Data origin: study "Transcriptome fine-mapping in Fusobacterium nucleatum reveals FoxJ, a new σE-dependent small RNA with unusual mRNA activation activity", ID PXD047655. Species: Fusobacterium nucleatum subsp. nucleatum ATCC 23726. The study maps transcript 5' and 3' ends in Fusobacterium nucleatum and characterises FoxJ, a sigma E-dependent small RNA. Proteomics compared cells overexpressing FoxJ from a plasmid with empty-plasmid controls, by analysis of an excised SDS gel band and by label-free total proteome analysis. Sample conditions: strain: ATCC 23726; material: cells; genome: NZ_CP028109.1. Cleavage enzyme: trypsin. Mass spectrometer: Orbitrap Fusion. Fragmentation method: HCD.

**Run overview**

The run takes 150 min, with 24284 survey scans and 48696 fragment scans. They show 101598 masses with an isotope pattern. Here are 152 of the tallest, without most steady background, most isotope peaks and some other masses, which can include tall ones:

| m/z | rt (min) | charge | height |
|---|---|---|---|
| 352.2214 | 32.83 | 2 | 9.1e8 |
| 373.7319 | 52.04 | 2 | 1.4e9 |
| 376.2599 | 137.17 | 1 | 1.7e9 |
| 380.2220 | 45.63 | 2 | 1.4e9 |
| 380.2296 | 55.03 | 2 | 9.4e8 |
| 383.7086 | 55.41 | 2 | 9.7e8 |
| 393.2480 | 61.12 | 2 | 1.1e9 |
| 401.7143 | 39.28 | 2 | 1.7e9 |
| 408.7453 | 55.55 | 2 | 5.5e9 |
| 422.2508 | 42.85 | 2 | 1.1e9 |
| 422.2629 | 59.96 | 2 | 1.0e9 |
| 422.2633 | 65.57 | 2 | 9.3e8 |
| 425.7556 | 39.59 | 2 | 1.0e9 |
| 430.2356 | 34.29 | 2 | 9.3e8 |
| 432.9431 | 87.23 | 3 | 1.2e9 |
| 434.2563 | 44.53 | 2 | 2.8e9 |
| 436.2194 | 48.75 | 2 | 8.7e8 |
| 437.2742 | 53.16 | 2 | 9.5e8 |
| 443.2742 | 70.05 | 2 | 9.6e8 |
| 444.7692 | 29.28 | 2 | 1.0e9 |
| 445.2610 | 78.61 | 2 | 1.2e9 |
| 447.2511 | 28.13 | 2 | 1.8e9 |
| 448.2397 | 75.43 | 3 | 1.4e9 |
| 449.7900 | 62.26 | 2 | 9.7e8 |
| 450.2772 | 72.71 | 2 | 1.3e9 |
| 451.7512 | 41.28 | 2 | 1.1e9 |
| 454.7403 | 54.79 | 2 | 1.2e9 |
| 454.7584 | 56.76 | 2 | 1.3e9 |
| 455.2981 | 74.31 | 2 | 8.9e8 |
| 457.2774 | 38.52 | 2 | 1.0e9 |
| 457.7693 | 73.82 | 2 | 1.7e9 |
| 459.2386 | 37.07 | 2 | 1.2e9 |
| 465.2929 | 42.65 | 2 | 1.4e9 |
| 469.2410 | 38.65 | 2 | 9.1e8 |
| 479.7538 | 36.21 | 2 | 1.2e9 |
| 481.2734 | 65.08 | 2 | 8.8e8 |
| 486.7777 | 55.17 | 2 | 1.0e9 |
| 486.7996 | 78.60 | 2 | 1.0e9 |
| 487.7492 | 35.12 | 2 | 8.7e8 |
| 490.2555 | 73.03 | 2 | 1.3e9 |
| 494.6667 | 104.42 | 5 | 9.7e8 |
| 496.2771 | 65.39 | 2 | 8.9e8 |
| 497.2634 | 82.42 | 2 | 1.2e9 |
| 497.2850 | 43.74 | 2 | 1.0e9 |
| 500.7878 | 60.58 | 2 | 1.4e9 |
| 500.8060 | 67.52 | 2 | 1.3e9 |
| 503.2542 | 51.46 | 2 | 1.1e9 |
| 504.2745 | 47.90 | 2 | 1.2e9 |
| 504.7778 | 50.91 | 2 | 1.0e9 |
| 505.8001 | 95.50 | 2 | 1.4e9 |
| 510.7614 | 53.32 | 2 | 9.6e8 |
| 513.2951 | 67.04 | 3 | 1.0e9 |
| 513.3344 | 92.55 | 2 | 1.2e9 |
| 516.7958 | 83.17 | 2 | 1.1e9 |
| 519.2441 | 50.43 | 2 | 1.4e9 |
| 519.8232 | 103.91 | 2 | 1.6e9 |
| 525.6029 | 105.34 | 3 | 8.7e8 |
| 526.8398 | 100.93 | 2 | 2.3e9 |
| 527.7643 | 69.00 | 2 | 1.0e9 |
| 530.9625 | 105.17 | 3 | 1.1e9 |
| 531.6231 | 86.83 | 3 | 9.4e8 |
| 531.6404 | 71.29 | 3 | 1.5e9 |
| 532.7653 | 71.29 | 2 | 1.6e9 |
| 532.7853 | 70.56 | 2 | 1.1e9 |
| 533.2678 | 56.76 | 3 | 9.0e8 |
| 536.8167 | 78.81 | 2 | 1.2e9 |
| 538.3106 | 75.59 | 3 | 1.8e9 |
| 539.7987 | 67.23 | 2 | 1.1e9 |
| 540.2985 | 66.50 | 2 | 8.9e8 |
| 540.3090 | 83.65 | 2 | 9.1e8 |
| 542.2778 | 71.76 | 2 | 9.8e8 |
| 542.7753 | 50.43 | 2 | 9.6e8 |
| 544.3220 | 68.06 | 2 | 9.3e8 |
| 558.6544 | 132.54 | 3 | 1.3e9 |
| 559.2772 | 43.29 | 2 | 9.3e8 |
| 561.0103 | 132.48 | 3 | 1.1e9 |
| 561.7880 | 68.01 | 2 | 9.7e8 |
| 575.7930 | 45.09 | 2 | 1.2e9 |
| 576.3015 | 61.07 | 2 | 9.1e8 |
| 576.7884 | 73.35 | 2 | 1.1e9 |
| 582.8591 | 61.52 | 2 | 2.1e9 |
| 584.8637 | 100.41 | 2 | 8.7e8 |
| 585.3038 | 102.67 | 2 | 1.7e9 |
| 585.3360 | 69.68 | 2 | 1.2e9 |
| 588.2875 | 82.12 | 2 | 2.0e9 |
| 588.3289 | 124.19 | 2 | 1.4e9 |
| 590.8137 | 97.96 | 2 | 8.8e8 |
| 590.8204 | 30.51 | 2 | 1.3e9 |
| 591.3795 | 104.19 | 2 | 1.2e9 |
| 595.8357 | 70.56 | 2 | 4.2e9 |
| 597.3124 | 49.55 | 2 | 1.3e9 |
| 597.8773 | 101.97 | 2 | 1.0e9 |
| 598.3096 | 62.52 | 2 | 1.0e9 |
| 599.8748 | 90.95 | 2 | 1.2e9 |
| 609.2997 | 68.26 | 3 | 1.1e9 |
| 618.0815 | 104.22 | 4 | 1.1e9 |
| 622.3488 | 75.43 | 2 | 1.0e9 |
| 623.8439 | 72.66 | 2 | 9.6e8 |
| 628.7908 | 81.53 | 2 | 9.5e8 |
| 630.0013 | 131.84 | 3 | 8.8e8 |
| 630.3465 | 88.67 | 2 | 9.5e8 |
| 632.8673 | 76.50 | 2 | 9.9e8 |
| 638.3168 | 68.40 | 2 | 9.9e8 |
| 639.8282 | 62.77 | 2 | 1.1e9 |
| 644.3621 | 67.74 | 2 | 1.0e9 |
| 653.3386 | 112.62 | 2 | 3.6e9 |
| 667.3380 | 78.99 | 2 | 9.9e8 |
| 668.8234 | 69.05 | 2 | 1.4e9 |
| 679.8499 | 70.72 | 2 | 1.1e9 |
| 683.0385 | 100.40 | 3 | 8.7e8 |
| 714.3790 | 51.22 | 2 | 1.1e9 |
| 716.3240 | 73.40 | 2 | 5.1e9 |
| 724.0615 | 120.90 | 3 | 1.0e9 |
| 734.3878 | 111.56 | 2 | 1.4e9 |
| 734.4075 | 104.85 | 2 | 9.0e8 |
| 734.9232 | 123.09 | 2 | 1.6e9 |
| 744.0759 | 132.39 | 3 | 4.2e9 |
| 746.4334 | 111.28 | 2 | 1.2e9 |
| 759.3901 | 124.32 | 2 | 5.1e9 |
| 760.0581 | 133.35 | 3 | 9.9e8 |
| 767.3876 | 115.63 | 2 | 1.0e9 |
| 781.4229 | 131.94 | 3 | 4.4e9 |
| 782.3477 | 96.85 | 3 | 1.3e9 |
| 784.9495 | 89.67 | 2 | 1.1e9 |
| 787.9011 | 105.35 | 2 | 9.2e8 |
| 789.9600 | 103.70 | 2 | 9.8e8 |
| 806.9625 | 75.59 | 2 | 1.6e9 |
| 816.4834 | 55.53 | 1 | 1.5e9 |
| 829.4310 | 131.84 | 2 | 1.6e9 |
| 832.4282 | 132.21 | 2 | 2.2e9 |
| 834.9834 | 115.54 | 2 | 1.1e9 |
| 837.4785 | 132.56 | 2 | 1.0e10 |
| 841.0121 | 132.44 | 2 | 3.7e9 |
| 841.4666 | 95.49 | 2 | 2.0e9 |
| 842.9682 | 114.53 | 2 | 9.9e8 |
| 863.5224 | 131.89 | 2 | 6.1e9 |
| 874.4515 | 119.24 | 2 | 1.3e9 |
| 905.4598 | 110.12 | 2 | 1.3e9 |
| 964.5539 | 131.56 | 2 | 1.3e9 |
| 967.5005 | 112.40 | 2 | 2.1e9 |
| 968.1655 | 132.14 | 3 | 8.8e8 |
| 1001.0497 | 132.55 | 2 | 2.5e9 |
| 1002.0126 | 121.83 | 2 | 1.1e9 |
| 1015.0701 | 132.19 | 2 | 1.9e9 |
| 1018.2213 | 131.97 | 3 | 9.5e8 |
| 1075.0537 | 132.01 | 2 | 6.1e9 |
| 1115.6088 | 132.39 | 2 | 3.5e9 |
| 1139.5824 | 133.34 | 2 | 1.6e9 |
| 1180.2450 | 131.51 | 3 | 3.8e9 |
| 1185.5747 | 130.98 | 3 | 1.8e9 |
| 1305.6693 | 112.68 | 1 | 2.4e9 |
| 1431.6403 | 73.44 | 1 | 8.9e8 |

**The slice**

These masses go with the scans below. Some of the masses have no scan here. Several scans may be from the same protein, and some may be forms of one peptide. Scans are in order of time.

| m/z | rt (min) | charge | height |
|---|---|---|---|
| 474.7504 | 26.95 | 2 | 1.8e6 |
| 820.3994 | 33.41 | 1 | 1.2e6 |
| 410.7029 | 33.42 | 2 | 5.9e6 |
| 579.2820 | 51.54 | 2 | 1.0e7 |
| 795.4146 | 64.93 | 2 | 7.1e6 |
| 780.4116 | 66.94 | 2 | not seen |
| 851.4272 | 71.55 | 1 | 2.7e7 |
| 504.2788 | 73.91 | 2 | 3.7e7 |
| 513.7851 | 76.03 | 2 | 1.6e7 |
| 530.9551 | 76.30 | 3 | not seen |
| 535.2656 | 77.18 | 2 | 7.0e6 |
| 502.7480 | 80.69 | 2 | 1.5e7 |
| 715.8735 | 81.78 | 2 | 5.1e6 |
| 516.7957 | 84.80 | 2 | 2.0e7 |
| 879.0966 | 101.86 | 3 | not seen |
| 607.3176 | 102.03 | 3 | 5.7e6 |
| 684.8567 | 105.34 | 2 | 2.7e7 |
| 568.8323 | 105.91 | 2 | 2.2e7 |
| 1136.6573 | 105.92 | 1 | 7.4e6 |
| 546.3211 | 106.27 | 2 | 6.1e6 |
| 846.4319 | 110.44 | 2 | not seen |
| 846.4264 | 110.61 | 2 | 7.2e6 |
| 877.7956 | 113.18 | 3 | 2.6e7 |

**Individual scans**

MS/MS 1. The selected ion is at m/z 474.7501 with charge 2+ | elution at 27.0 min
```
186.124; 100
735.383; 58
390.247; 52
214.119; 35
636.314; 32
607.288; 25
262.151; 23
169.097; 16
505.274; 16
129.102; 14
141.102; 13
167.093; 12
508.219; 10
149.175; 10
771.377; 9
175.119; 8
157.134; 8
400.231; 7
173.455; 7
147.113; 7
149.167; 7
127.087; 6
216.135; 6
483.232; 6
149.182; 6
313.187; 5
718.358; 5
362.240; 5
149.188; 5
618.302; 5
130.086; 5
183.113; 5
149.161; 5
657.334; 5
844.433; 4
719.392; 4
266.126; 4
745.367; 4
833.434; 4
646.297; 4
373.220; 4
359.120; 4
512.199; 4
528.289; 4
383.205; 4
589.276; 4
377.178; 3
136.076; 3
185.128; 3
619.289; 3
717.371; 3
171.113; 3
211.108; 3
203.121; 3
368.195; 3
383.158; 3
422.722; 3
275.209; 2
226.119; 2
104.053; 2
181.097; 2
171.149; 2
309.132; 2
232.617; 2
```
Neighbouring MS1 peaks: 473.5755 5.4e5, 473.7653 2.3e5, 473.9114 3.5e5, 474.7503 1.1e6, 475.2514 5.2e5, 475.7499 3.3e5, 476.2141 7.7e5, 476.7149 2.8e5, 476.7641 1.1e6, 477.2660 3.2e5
Interpretation: NVVMDSRK
Match confidence: 99%
Ions assigned:
* 104.05 = M immonium
* 129.10 = y1-H2O
* 130.09 = y1-NH3
* 147.11 = y1
* 186.12 = a2
* 214.12 = b2
* 313.19 = b3
* 368.20 = y6(2+)
* 373.22 = y3-NH3
* 390.25 = y3
* 505.27 = y4
* 618.30 = y5-H2O
* 619.29 = y5-NH3
* 636.31 = y5
* 717.37 = y6-H2O
* 718.36 = y6-NH3
* 735.38 = y6

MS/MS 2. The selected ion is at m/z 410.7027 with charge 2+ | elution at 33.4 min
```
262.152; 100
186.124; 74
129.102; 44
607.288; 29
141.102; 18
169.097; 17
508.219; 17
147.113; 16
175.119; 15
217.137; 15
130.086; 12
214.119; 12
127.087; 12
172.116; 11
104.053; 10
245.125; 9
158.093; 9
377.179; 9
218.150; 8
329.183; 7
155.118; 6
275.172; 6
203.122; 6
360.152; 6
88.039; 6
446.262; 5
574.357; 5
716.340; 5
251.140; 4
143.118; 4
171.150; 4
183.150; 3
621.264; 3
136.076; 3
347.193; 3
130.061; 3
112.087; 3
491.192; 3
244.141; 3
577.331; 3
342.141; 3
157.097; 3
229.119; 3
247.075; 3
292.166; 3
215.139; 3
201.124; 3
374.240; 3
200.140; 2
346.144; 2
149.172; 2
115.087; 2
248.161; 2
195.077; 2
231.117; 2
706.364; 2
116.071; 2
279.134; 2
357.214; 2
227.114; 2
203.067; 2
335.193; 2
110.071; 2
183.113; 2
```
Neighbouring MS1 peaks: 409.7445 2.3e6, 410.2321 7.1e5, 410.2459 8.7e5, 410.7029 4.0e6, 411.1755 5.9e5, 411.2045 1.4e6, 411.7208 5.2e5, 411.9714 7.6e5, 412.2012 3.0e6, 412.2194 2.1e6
Relative to scan 1, this peptide measures about 128.09 Da lighter. Shared peaks include that scan's b2. Moved by the same mass: scan 1's y3 to 262.15 (y2 here), y4 to 377.18 (y3 here), y5 to 508.22 (y4 here), y6 to 607.29 (y5 here).
Interpretation: NVVMDSR
Match confidence: 99%
Ions assigned:
* 88.04 = D immonium
* 104.05 = M immonium
* 112.09 = R-NH3 immonium
* 158.09 = y1-NH3
* 175.12 = y1
* 186.12 = a2
* 203.07 = int DS
* 203.12 = int VM-CO
* 214.12 = b2
* 231.12 = int VM
* 244.14 = y2-H2O
* 245.13 = y2-NH3
* 247.08 = int MD
* 262.15 = y2
* 346.14 = int VMD
* 360.15 = y3-NH3
* 377.18 = y3
* 491.19 = y4-NH3
* 508.22 = y4
* 607.29 = y5
* 706.36 = y6

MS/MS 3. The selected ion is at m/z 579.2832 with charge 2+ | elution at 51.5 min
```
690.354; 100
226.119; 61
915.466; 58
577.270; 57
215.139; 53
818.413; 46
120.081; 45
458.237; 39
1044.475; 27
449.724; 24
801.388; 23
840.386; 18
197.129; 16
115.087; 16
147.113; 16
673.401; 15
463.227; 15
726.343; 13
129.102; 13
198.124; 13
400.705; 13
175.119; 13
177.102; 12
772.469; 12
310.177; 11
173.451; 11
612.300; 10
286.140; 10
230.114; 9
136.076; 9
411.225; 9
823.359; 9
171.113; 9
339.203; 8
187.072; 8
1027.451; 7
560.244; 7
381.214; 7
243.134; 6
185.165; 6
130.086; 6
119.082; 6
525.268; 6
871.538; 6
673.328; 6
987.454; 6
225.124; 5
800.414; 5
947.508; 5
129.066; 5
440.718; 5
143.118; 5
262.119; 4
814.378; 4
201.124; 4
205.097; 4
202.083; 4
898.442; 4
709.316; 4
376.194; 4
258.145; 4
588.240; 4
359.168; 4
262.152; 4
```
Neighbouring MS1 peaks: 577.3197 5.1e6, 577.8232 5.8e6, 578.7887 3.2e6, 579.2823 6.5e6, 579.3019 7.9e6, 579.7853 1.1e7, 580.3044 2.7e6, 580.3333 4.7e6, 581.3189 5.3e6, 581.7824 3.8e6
Interpretation: IGFNNSNTYK
Match confidence: 99%
Ions assigned:
* 120.08 = F immonium
* 129.10 = y1-H2O
* 130.09 = y1-NH3
* 136.08 = Y immonium
* 143.12 = a2
* 147.11 = y1
* 171.11 = b2
* 310.18 = y2
* 411.23 = y3
* 525.27 = y4
* 612.30 = y5
* 709.32 = y6-NH3
* 726.34 = y6
* 823.36 = y7-NH3
* 840.39 = y7
* 987.45 = y8
* 1027.45 = y9-NH3
* 1044.48 = y9
Another precursor seems to contribute: ELPQINSNSR (2+, m/z 579.30): y1 175.12, b2 243.13, y2 262.15, y3 376.19, y4 463.23, y5 577.27, y6 690.35, y7 818.41, y8 915.47

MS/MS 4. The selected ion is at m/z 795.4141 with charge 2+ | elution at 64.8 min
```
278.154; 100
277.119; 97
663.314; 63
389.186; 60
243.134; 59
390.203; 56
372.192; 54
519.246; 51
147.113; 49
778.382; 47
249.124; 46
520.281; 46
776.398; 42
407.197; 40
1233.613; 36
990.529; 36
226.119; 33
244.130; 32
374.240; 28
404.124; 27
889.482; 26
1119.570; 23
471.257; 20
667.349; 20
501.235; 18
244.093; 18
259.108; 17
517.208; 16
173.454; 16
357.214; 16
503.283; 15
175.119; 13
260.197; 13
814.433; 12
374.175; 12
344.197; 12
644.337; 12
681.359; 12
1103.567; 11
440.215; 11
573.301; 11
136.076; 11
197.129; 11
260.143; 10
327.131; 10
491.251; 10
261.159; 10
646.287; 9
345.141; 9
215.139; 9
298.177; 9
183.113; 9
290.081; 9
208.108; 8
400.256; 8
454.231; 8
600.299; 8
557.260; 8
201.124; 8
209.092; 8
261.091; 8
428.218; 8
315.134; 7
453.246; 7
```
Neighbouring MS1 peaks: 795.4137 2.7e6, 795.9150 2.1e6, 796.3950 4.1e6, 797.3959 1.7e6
Interpretation: IDKNETLIC(cam)ENLK
Match confidence: 99%
Ions assigned:
* 147.11 = y1
* 201.12 = a2
* 260.20 = y2
* 327.13 = int NET-H2O
* 345.14 = int NET
* 357.21 = b3
* 374.24 = y3
* 404.12 = int C(cam)EN
* 453.25 = b4-H2O
* 454.23 = b4-NH3
* 471.26 = b4
* 503.28 = y4
* 517.21 = int IC(cam)EN
* 600.30 = b5
* 646.29 = y5-NH3
* 663.31 = y5
* 681.36 = y11(2+)
* 776.40 = y6
* 814.43 = b7
* 889.48 = y7
* 990.53 = y8
* 1119.57 = y9
* 1233.61 = y10

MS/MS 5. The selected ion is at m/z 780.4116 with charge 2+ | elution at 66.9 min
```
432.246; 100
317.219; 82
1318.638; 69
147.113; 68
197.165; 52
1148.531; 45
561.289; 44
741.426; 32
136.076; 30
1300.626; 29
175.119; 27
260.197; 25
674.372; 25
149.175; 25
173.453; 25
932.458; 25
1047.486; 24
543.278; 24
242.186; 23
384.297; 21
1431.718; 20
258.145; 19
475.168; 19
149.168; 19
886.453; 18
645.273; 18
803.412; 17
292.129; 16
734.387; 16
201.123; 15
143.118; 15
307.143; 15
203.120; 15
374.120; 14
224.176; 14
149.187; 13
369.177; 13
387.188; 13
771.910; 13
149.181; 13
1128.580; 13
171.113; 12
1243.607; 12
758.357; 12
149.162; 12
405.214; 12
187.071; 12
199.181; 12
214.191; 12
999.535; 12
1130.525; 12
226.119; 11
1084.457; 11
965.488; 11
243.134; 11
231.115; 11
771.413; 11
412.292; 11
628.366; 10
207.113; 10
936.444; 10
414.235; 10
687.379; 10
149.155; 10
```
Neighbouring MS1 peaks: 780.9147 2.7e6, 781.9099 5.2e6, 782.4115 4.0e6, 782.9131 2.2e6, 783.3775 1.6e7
Interpretation: KIGLTDEEIEN(deam)GLK
Match confidence: 99%
Ions assigned:
* 143.12 = int IG-CO
* 147.11 = y1
* 171.11 = int IG
* 214.19 = a2
* 224.18 = b2-H2O
* 242.19 = b2
* 243.13 = int EI
* 260.20 = y2
* 317.22 = y3
* 374.12 = int DEE
* 384.30 = a4
* 387.19 = int GLTD
* 412.29 = b4
* 414.24 = y4-H2O
* 432.25 = y4
* 475.17 = int TDEE
* 543.28 = y5-H2O
* 561.29 = y5
* 628.37 = b6
* 674.37 = y6
* 771.41 = p-H2O(2+)
* 771.91 = p-H2O(2+) isotope
* 803.41 = y7
* 886.45 = b8
* 932.46 = y8
* 999.54 = b9
* 1047.49 = y9
* 1128.58 = b10
* 1130.53 = y10-H2O
* 1148.53 = y10
* 1243.61 = b11
* 1300.63 = b12
* 1318.64 = y12
* 1431.72 = y13

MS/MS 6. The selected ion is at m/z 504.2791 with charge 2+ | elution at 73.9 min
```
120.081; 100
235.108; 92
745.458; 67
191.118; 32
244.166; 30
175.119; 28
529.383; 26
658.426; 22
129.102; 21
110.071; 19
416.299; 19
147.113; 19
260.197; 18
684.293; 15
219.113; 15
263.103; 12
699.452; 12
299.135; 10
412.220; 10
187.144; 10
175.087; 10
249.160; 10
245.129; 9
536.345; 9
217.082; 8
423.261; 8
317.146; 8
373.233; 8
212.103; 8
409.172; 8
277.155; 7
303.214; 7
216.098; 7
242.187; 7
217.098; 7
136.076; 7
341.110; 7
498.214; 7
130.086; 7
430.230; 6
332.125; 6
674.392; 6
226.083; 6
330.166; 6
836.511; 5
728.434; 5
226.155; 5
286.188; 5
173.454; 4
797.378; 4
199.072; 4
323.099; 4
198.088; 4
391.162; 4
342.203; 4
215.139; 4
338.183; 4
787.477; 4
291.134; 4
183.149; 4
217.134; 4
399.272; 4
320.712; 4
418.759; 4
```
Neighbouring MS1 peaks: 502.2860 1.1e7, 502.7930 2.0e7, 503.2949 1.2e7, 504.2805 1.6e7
Interpretation: DFSEILKR
Match confidence: 99%
Ions assigned:
* 120.08 = F immonium
* 175.12 = y1
* 199.07 = int SE-H2O
* 217.08 = int SE
* 235.11 = a2
* 242.19 = int LK
* 263.10 = b2
* 286.19 = y2-NH3
* 303.21 = y2
* 320.71 = y5-H2O(2+)
* 330.17 = int SEI
* 332.13 = b3-H2O
* 373.23 = y6(2+)
* 399.27 = y3-NH3
* 416.30 = y3
* 529.38 = y4
* 658.43 = y5
* 728.43 = y6-NH3
* 745.46 = y6

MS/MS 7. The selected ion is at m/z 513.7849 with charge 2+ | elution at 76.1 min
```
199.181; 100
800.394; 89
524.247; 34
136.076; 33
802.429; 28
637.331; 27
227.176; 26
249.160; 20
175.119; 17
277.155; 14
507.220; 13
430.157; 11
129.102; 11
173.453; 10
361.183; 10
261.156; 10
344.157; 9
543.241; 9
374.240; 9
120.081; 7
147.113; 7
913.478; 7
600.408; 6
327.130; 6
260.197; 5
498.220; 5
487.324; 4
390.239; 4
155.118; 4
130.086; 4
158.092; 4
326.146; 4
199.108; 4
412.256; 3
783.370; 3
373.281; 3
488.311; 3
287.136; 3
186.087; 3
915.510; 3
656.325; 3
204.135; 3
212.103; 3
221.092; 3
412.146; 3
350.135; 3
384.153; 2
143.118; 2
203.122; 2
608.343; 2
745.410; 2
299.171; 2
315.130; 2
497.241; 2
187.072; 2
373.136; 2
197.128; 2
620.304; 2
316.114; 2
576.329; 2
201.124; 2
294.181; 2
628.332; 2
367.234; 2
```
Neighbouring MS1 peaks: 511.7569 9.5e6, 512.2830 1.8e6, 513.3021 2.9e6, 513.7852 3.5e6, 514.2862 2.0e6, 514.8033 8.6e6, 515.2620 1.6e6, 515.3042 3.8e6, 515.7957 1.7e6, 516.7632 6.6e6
Interpretation: LIYLYGER
Match confidence: 99%
Ions assigned:
* 136.08 = Y immonium
* 158.09 = y1-NH3
* 175.12 = y1
* 187.07 = int GE
* 199.18 = a2
* 221.09 = int YG
* 227.18 = b2
* 249.16 = int IY-CO
* 277.16 = int IY
* 287.14 = y2-NH3
* 344.16 = y3-NH3
* 350.14 = int YGE
* 361.18 = y3
* 390.24 = b3
* 497.24 = int YLYG
* 507.22 = y4-NH3
* 524.25 = y4
* 620.30 = y5-NH3
* 637.33 = y5
* 783.37 = y6-NH3
* 800.39 = y6
* 913.48 = y7
Another precursor seems to contribute: KSPVPNDSIIIIGGK (3+, m/z 513.30): y1 147.11, y2 204.14, y3 261.16, y4 374.24, b4 412.26, y5 487.32, y6 600.41

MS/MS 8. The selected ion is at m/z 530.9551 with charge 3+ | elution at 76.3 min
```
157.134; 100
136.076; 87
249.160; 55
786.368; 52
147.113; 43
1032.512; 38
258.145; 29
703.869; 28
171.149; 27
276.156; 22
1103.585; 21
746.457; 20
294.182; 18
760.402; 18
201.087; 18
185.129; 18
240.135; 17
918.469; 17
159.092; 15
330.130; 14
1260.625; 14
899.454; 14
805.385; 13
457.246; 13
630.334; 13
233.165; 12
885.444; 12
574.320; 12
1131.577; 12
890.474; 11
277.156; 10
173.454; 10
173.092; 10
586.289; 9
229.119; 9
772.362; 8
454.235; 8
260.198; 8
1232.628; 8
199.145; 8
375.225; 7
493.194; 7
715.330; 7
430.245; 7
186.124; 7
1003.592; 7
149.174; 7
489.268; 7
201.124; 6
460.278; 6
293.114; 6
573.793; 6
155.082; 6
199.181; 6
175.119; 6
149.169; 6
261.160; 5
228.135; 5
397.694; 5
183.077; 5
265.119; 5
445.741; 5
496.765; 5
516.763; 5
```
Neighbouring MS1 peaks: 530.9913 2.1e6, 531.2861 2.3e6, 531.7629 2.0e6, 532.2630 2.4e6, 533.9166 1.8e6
Interpretation: AIFLDRDGTINVEK
Match confidence: 99%
Ions assigned:
* 147.11 = y1
* 157.13 = a2
* 185.13 = b2
* 258.15 = y2-H2O
* 276.16 = y2
* 375.23 = y3
* 489.27 = y4
* 573.79 = y10(2+)
* 630.33 = y11(2+)
* 703.87 = y12(2+)

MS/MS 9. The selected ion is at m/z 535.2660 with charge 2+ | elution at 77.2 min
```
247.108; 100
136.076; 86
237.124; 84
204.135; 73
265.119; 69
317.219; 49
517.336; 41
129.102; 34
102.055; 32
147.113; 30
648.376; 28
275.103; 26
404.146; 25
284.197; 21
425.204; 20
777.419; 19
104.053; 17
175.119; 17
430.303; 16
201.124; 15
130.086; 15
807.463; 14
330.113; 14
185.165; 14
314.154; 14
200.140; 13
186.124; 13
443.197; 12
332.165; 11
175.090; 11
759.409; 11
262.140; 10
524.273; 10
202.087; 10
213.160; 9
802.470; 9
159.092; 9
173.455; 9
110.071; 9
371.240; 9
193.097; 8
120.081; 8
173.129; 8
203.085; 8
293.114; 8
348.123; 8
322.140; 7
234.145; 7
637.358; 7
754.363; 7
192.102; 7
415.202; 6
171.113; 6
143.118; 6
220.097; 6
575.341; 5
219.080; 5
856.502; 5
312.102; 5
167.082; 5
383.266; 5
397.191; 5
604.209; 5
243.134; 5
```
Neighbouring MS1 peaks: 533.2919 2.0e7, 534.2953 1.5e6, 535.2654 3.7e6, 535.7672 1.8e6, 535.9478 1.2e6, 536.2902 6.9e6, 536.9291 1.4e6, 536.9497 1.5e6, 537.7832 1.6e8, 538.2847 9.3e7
Interpretation: EYEMSLLGK
Match confidence: 99%
Ions assigned:
* 102.06 = a1
* 104.05 = M immonium
* 129.10 = y1-H2O
* 130.09 = y1-NH3
* 136.08 = Y immonium
* 143.12 = int LG-CO
* 147.11 = y1
* 171.11 = int LG
* 173.13 = int SL-CO
* 186.12 = y2-H2O
* 201.12 = int SL
* 204.14 = y2
* 219.08 = int MS
* 265.12 = a2
* 275.10 = b2-H2O
* 284.20 = int LLG
* 293.11 = b2
* 314.15 = int MSL-H2O
* 317.22 = y3
* 330.11 = int EMS-H2O
* 332.17 = int MSL
* 348.12 = int EMS
* 404.15 = b3-H2O
* 430.30 = y4
* 517.34 = y5
* 648.38 = y6
* 759.41 = y7-H2O
* 777.42 = y7

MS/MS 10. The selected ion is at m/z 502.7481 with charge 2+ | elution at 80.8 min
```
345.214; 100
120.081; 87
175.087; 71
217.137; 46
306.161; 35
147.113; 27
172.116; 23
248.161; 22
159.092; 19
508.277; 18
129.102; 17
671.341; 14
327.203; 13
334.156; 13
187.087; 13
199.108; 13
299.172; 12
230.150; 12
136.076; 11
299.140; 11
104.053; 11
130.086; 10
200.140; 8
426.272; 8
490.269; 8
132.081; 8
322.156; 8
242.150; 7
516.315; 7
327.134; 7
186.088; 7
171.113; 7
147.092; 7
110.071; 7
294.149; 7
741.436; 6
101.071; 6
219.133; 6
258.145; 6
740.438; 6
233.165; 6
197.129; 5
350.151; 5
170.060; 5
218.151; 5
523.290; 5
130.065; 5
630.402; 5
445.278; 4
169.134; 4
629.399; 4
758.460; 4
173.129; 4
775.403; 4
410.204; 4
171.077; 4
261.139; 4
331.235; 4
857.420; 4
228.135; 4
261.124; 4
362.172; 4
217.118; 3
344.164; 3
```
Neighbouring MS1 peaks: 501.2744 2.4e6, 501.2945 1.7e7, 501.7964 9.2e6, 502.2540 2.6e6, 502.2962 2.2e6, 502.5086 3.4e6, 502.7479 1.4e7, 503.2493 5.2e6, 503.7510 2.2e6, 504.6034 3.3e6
Interpretation: FWYYPTK
Match confidence: 99%
Ions assigned:
* 120.08 = F immonium
* 129.10 = y1-H2O
* 130.09 = y1-NH3
* 136.08 = Y immonium
* 147.11 = y1
* 159.09 = W immonium
* 171.11 = int PT-CO
* 199.11 = int PT
* 230.15 = y2-H2O
* 248.16 = y2
* 261.12 = int YP
* 299.14 = int YY-CO
* 306.16 = a2
* 322.16 = int WY-CO
* 327.13 = int YY
* 327.20 = y3-H2O
* 334.16 = b2
* 344.16 = int YPT-H2O
* 345.21 = y3
* 350.15 = int WY
* 362.17 = int YPT
* 490.27 = y4-H2O
* 508.28 = y4
* 671.34 = y5
* 857.42 = y6

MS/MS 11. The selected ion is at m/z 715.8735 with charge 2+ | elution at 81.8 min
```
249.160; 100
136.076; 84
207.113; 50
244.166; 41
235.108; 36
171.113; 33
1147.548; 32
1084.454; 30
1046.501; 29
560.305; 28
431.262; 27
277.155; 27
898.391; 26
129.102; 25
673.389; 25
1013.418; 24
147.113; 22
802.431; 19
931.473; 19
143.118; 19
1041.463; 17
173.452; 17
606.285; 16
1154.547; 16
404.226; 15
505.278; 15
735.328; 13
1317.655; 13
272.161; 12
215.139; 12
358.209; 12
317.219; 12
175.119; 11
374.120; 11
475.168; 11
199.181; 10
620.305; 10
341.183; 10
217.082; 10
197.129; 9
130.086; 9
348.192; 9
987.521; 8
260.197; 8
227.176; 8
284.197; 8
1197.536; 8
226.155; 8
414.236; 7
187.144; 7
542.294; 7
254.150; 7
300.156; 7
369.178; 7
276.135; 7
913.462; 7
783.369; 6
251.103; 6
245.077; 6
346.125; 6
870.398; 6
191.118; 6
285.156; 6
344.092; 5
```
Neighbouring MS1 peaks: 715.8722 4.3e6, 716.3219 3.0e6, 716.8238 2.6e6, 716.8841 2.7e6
Relative to scan 5, the neutral mass is about 129.08 Da lighter. Shared peaks include scan 5's y1, y2 and y3.
Interpretation: IGLTDEEIENGLK
Match confidence: 99%
Ions assigned:
* 129.10 = y1-H2O
* 130.09 = y1-NH3
* 143.12 = a2
* 147.11 = y1
* 171.11 = b2
* 254.15 = int GLT-H2O
* 260.20 = y2
* 272.16 = int GLT
* 284.20 = b3
* 285.16 = int NGL
* 317.22 = y3
* 346.13 = int TDE
* 374.12 = int DEE
* 414.24 = y4-NH3
* 431.26 = y4
* 475.17 = int TDEE
* 542.29 = y5-H2O
* 560.31 = y5
* 673.39 = y6
* 802.43 = y7
* 913.46 = y8-H2O
* 931.47 = y8
* 1046.50 = y9
* 1147.55 = y10
* 1317.66 = y12
Another precursor seems to contribute: YILGNSYDFNPK (2+, m/z 715.85): y2 244.17, b2 277.16, y3 358.21, y4 505.28, y5 620.31, y6 783.37, y7 870.40, y9 1041.46, y10 1154.55

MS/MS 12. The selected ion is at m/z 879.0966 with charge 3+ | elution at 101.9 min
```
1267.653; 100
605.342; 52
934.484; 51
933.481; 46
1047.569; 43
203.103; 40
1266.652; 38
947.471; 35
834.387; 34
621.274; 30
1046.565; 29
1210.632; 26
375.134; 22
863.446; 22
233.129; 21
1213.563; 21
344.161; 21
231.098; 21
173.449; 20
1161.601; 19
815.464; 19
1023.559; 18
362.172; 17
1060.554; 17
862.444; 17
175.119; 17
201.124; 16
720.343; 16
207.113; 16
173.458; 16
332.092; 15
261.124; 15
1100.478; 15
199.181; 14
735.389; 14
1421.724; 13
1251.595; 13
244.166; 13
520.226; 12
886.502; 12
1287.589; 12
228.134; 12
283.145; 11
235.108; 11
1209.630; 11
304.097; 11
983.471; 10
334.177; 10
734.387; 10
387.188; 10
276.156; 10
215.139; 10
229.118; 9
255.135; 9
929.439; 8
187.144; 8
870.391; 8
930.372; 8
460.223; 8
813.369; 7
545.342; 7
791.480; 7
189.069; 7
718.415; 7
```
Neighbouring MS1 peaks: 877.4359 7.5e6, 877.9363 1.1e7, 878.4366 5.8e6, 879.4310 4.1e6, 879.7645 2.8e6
Interpretation: TEGNYNNHIGLPYTLLNVTDEEK isolated at M+1
Match confidence: 99%
Ions assigned:
* 203.10 = y3(2+)
* 231.10 = b2
* 276.16 = y2
* 344.16 = int PYT-H2O
* 362.17 = int PYT
* 387.19 = y3-H2O
* 520.23 = y4
* 621.27 = y5
* 720.34 = y6
* 834.39 = y7
* 930.37 = b8
* 947.47 = y8
* 1060.55 = y9
* 1100.48 = b10
* 1161.60 = y10
* 1213.56 = b11
* 1421.72 = y12

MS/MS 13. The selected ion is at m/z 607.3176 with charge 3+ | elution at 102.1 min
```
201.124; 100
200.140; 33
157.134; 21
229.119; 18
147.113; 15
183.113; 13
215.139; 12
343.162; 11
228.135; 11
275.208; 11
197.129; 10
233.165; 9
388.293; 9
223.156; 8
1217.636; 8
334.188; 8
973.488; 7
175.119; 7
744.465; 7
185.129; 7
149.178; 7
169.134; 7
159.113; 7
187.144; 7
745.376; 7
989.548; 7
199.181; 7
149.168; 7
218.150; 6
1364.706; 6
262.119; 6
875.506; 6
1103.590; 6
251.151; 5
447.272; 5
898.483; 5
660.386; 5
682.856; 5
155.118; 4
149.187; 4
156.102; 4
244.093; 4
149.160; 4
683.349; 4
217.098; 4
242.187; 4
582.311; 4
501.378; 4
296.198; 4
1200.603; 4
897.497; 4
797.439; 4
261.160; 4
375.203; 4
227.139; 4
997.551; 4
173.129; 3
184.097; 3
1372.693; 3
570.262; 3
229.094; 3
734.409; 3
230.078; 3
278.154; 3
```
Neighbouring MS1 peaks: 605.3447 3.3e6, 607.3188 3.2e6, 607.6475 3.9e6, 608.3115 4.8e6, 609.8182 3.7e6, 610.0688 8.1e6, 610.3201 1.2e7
Interpretation: DLNIFNNNMNEILKK
Match confidence: 99%
Ions assigned:
* 147.11 = y1
* 200.14 = int LN-CO
* 201.12 = a2
* 228.14 = int LN
* 229.09 = int NN
* 229.12 = b2
* 233.17 = int IF-CO
* 242.19 = int LK
* 244.09 = int NE
* 261.16 = int IF
* 262.12 = int FN
* 275.21 = y2
* 343.16 = b3
* 375.20 = int NIF
* 388.29 = y3
* 501.38 = y4
* 682.86 = y11(2+)
* 744.47 = y6
* 875.51 = y7
* 989.55 = y8
* 1103.59 = y9
* 1200.60 = y10-NH3
* 1217.64 = y10
* 1364.71 = y11

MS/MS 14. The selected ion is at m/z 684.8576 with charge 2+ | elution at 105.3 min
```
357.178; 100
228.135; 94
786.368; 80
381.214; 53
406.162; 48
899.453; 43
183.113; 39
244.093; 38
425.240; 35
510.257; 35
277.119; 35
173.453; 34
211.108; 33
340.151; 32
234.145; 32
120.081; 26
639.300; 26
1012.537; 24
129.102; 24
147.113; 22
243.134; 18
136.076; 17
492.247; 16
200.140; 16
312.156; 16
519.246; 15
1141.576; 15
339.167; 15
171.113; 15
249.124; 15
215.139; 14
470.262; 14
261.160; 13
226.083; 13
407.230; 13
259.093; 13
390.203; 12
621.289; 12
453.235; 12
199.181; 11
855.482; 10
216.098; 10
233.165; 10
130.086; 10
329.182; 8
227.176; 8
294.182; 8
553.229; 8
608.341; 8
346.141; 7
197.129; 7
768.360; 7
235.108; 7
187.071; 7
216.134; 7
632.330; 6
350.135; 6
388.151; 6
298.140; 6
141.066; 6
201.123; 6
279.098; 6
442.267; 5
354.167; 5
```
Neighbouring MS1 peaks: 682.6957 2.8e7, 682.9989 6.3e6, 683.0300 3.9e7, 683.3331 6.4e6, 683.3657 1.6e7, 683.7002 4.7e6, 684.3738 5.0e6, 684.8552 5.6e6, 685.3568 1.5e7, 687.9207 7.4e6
Interpretation: LNELIFEEFSK
Match confidence: 99%
Ions assigned:
* 120.08 = F immonium
* 129.10 = y1-H2O
* 130.09 = y1-NH3
* 147.11 = y1
* 199.18 = int LI-CO
* 200.14 = a2
* 211.11 = b2-NH3
* 215.14 = int EL-CO
* 216.10 = int NE-CO
* 216.13 = y2-H2O
* 226.08 = int NE-H2O
* 227.18 = int LI
* 228.14 = b2
* 233.17 = int IF-CO
* 234.15 = y2
* 235.11 = int FS
* 243.13 = int EL
* 244.09 = int NE
* 249.12 = int FE-CO
* 259.09 = int EE
* 261.16 = int IF
* 277.12 = int FE
* 329.18 = a3
* 339.17 = b3-H2O
* 340.15 = b3-NH3
* 357.18 = b3
* 381.21 = y3
* 388.15 = int FEE-H2O
* 390.20 = int IFE
* 406.16 = int FEE
* 442.27 = a4
* 453.24 = b4-NH3
* 470.26 = b4
* 492.25 = y4-H2O
* 510.26 = y4
* 519.25 = int IFEE
* 553.23 = int FEEF
* 621.29 = y5-H2O
* 639.30 = y5
* 768.36 = y6-H2O
* 786.37 = y6
* 899.45 = y7
* 1012.54 = y8
* 1141.58 = y9

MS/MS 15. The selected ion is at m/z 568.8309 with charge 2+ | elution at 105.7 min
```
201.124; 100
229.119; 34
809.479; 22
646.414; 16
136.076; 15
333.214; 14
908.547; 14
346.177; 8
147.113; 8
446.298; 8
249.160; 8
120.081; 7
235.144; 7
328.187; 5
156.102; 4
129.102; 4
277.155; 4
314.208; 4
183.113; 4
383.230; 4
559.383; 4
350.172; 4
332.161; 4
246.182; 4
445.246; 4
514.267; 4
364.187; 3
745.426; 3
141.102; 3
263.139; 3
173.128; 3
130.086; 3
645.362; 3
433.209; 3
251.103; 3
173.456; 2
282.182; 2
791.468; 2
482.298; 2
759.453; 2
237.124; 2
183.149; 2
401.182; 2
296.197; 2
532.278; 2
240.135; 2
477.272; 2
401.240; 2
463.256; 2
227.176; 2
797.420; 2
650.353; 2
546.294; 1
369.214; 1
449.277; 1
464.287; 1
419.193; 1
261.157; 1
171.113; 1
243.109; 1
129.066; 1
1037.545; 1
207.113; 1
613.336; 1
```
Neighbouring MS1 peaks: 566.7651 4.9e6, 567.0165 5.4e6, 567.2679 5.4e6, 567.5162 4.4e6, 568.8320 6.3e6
Interpretation: DIVYSLLSVK
Match confidence: 99%
Ions assigned:
* 129.10 = y1-H2O
* 130.09 = y1-NH3
* 136.08 = Y immonium
* 147.11 = y1
* 201.12 = a2
* 227.18 = int LL
* 229.12 = b2
* 235.14 = int VY-CO
* 246.18 = y2
* 251.10 = int YS
* 263.14 = int VY
* 296.20 = int SLL-H2O
* 314.21 = int SLL
* 328.19 = b3
* 332.16 = int VYS-H2O
* 333.21 = y3
* 346.18 = int YSL-H2O
* 350.17 = int VYS
* 364.19 = int YSL
* 401.24 = int SLLS
* 446.30 = y4
* 463.26 = int IVYS
* 477.27 = int YSLL
* 559.38 = y5
* 646.41 = y6
* 791.47 = y7-H2O
* 809.48 = y7
* 908.55 = y8

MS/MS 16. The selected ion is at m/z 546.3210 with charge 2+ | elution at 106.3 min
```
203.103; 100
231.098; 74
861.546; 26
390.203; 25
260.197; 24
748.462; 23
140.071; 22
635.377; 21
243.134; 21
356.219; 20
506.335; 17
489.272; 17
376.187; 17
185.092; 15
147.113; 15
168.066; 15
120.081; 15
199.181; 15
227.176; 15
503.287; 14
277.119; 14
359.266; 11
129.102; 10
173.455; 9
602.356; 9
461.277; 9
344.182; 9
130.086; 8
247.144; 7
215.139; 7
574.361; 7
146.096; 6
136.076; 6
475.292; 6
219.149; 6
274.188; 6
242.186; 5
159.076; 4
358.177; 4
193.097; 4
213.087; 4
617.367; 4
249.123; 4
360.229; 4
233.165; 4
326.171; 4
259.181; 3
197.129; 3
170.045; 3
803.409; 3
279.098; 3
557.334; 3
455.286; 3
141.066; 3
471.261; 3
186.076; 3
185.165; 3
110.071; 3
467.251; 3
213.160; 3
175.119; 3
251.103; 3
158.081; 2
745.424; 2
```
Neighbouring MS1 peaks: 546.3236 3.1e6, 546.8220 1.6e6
Interpretation: TELLEFVIK
Match confidence: 99%
Ions assigned:
* 120.08 = F immonium
* 129.10 = y1-H2O
* 130.09 = y1-NH3
* 147.11 = y1
* 185.17 = int VI-CO
* 199.18 = int LL-CO
* 203.10 = a2
* 213.09 = b2-H2O
* 213.16 = int VI
* 215.14 = int EL-CO
* 219.15 = int FV-CO
* 227.18 = int LL
* 231.10 = b2
* 242.19 = y2-H2O
* 243.13 = int EL
* 247.14 = int FV
* 249.12 = int EF-CO
* 260.20 = y2
* 277.12 = int EF
* 326.17 = b3-H2O
* 344.18 = b3
* 356.22 = int ELL
* 358.18 = int EFV-H2O
* 359.27 = y3
* 360.23 = int FVI
* 376.19 = int EFV
* 390.20 = int LEF
* 489.27 = int LEFV
* 503.29 = int LLEF
* 506.34 = y4
* 617.37 = y5-H2O
* 635.38 = y5
* 748.46 = y6
* 861.55 = y7

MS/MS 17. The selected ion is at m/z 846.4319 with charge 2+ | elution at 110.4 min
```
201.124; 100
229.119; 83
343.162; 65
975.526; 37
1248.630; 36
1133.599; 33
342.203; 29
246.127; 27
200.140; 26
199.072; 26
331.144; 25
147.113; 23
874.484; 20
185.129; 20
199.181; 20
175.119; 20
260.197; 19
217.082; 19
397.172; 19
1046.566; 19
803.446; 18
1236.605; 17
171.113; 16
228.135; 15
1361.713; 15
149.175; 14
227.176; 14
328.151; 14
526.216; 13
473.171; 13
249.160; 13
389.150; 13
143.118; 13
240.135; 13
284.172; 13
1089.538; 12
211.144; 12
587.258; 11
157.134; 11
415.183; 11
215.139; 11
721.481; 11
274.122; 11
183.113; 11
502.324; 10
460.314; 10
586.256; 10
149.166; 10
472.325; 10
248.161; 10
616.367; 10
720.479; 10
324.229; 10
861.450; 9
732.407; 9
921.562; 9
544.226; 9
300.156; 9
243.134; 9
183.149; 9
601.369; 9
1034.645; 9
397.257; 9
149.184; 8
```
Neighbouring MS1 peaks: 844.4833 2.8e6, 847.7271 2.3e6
Against scan 13, this peptide measures about 128.08 Da lighter. The peaks in common include scan 13's b2, b3 and y1. Shifted by that mass: scan 13's y8 to 861.45 (y7 here), y10 to 1089.54 (y9 here), y11 to 1236.61 (y10 here).
Interpretation: DLNIFNNNMNEILK
Match confidence: 90%
Ions assigned:
* 147.11 = y1
* 201.12 = a2
* 229.12 = b2
* 260.20 = y2
* 343.16 = b3
* 502.32 = y4
* 616.37 = y5
* 861.45 = y7
* 1089.54 = y9
* 1236.61 = y10
Another precursor seems to contribute: AVC(cam)LNSATAAMELALR (2+, m/z 845.93): b2 171.11, y1 175.12, b3 331.14, y4 472.33, y5 601.37, y6 732.41, y7 803.45, y8 874.48, y9 975.53, y10 1046.57, y11 1133.60

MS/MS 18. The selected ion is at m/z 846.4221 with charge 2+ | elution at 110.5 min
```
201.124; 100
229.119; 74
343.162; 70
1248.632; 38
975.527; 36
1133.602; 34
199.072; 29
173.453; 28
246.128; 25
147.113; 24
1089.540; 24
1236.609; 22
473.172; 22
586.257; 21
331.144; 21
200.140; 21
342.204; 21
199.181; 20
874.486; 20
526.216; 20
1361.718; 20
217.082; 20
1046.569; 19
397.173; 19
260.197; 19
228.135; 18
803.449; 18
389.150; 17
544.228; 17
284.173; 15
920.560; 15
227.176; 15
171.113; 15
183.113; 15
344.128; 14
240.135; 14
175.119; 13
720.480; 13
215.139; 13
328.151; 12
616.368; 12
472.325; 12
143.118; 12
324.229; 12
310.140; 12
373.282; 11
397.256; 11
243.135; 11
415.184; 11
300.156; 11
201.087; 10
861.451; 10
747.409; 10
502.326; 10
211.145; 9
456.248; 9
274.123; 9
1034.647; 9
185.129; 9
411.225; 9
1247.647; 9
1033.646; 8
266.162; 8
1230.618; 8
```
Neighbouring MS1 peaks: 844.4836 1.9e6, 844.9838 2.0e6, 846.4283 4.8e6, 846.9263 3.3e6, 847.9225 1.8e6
Same precursor as scan 17 and at about the same time. Shared peaks include that scan's b3, y1, y2, y4, y5, y7, y9 and y10.
Interpretation: DLNIFNNNMNEILK
Match confidence: 99%
Ions assigned:
* 147.11 = y1
* 201.12 = a2
* 229.12 = b2
* 260.20 = y2
* 343.16 = b3
* 373.28 = y3
* 456.25 = b4
* 502.33 = y4
* 616.37 = y5
* 747.41 = y6
* 861.45 = y7
* 1089.54 = y9
* 1236.61 = y10

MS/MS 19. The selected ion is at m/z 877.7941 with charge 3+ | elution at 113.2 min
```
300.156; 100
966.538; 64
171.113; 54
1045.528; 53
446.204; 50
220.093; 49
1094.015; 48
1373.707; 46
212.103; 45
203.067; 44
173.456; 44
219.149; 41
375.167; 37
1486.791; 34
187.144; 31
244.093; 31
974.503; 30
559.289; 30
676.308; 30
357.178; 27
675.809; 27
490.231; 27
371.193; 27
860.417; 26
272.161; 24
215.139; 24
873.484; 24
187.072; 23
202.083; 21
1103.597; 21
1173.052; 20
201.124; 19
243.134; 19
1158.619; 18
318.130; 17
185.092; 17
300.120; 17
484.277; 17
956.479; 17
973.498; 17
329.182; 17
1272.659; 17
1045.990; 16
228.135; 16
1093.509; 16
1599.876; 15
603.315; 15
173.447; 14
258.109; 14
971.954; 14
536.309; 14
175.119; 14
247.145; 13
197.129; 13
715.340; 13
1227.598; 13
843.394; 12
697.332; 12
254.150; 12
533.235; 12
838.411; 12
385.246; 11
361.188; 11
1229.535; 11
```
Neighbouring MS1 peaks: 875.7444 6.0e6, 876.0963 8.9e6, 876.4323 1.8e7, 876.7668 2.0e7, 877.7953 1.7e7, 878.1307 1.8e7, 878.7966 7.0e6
Interpretation: LGEISSPNYAIITNIGDSHIEFLK
Match confidence: 90%
Ions assigned:
* 171.11 = b2
* 272.16 = a3
* 300.16 = b3
* 329.18 = int ITN
* 375.17 = int PNY
* 446.20 = int PNYA
* 536.31 = y4
* 559.29 = int PNYAI
* 873.48 = y7
* 1045.53 = y9
* 1158.62 = y10
* 1272.66 = y11
* 1373.71 = y12
* 1486.79 = y13
* 1599.88 = y14

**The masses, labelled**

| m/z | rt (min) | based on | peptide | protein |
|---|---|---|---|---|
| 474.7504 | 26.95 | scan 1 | NVVMDSRK | murF |
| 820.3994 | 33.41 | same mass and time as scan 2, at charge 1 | NVVMDSR | murF |
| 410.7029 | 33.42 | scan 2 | NVVMDSR | murF |
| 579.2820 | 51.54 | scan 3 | IGFNNSNTYK | murF |
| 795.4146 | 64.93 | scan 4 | IDKNETLIC(cam)ENLK | murF |
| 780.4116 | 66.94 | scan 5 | KIGLTDEEIEN(deam)GLK | murF |
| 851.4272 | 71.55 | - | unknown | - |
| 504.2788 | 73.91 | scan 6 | DFSEILKR | murF |
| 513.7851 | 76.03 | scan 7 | LIYLYGER | murF |
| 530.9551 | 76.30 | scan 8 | AIFLDRDGTINVEK | murF |
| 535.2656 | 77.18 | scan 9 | EYEMSLLGK | murF |
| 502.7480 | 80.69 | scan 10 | FWYYPTK | murF |
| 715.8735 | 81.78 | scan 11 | IGLTDEEIENGLK | murF |
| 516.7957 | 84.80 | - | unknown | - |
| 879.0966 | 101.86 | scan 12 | TEGNYNNHIGLPYTLLNVTDEEK isolated at M+1 | murF |
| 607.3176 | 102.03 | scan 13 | DLNIFNNNMNEILKK | murF |
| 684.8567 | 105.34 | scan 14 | LNELIFEEFSK | murF |
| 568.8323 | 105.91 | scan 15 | DIVYSLLSVK | murF |
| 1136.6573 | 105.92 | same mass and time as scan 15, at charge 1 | DIVYSLLSVK | murF |
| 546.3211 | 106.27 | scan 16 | TELLEFVIK | murF |
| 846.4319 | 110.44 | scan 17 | DLNIFNNNMNEILK | murF |
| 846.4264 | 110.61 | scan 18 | DLNIFNNNMNEILK | murF |
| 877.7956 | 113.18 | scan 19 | LGEISSPNYAIITNIGDSHIEFLK | murF |

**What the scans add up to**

- Scans 1, 2, 3, 4, 5, 6, 7, 8, 9, 10, 11, 12, 13, 14, 15, 16, 17, 18 and 19: 18 peptides of UDP-N-acetylmuramoyl-tripeptide--D-alanyl-D-alanine ligase (murF, D5RBB5). These scans cover residues 8-21, 68-82, 166-186, 189-199, 205-212, 291-300, 306-328, 345-368, 378-386, 406-415, 434-442, 457-470, 549-556 and 574-580 of its 613 residues.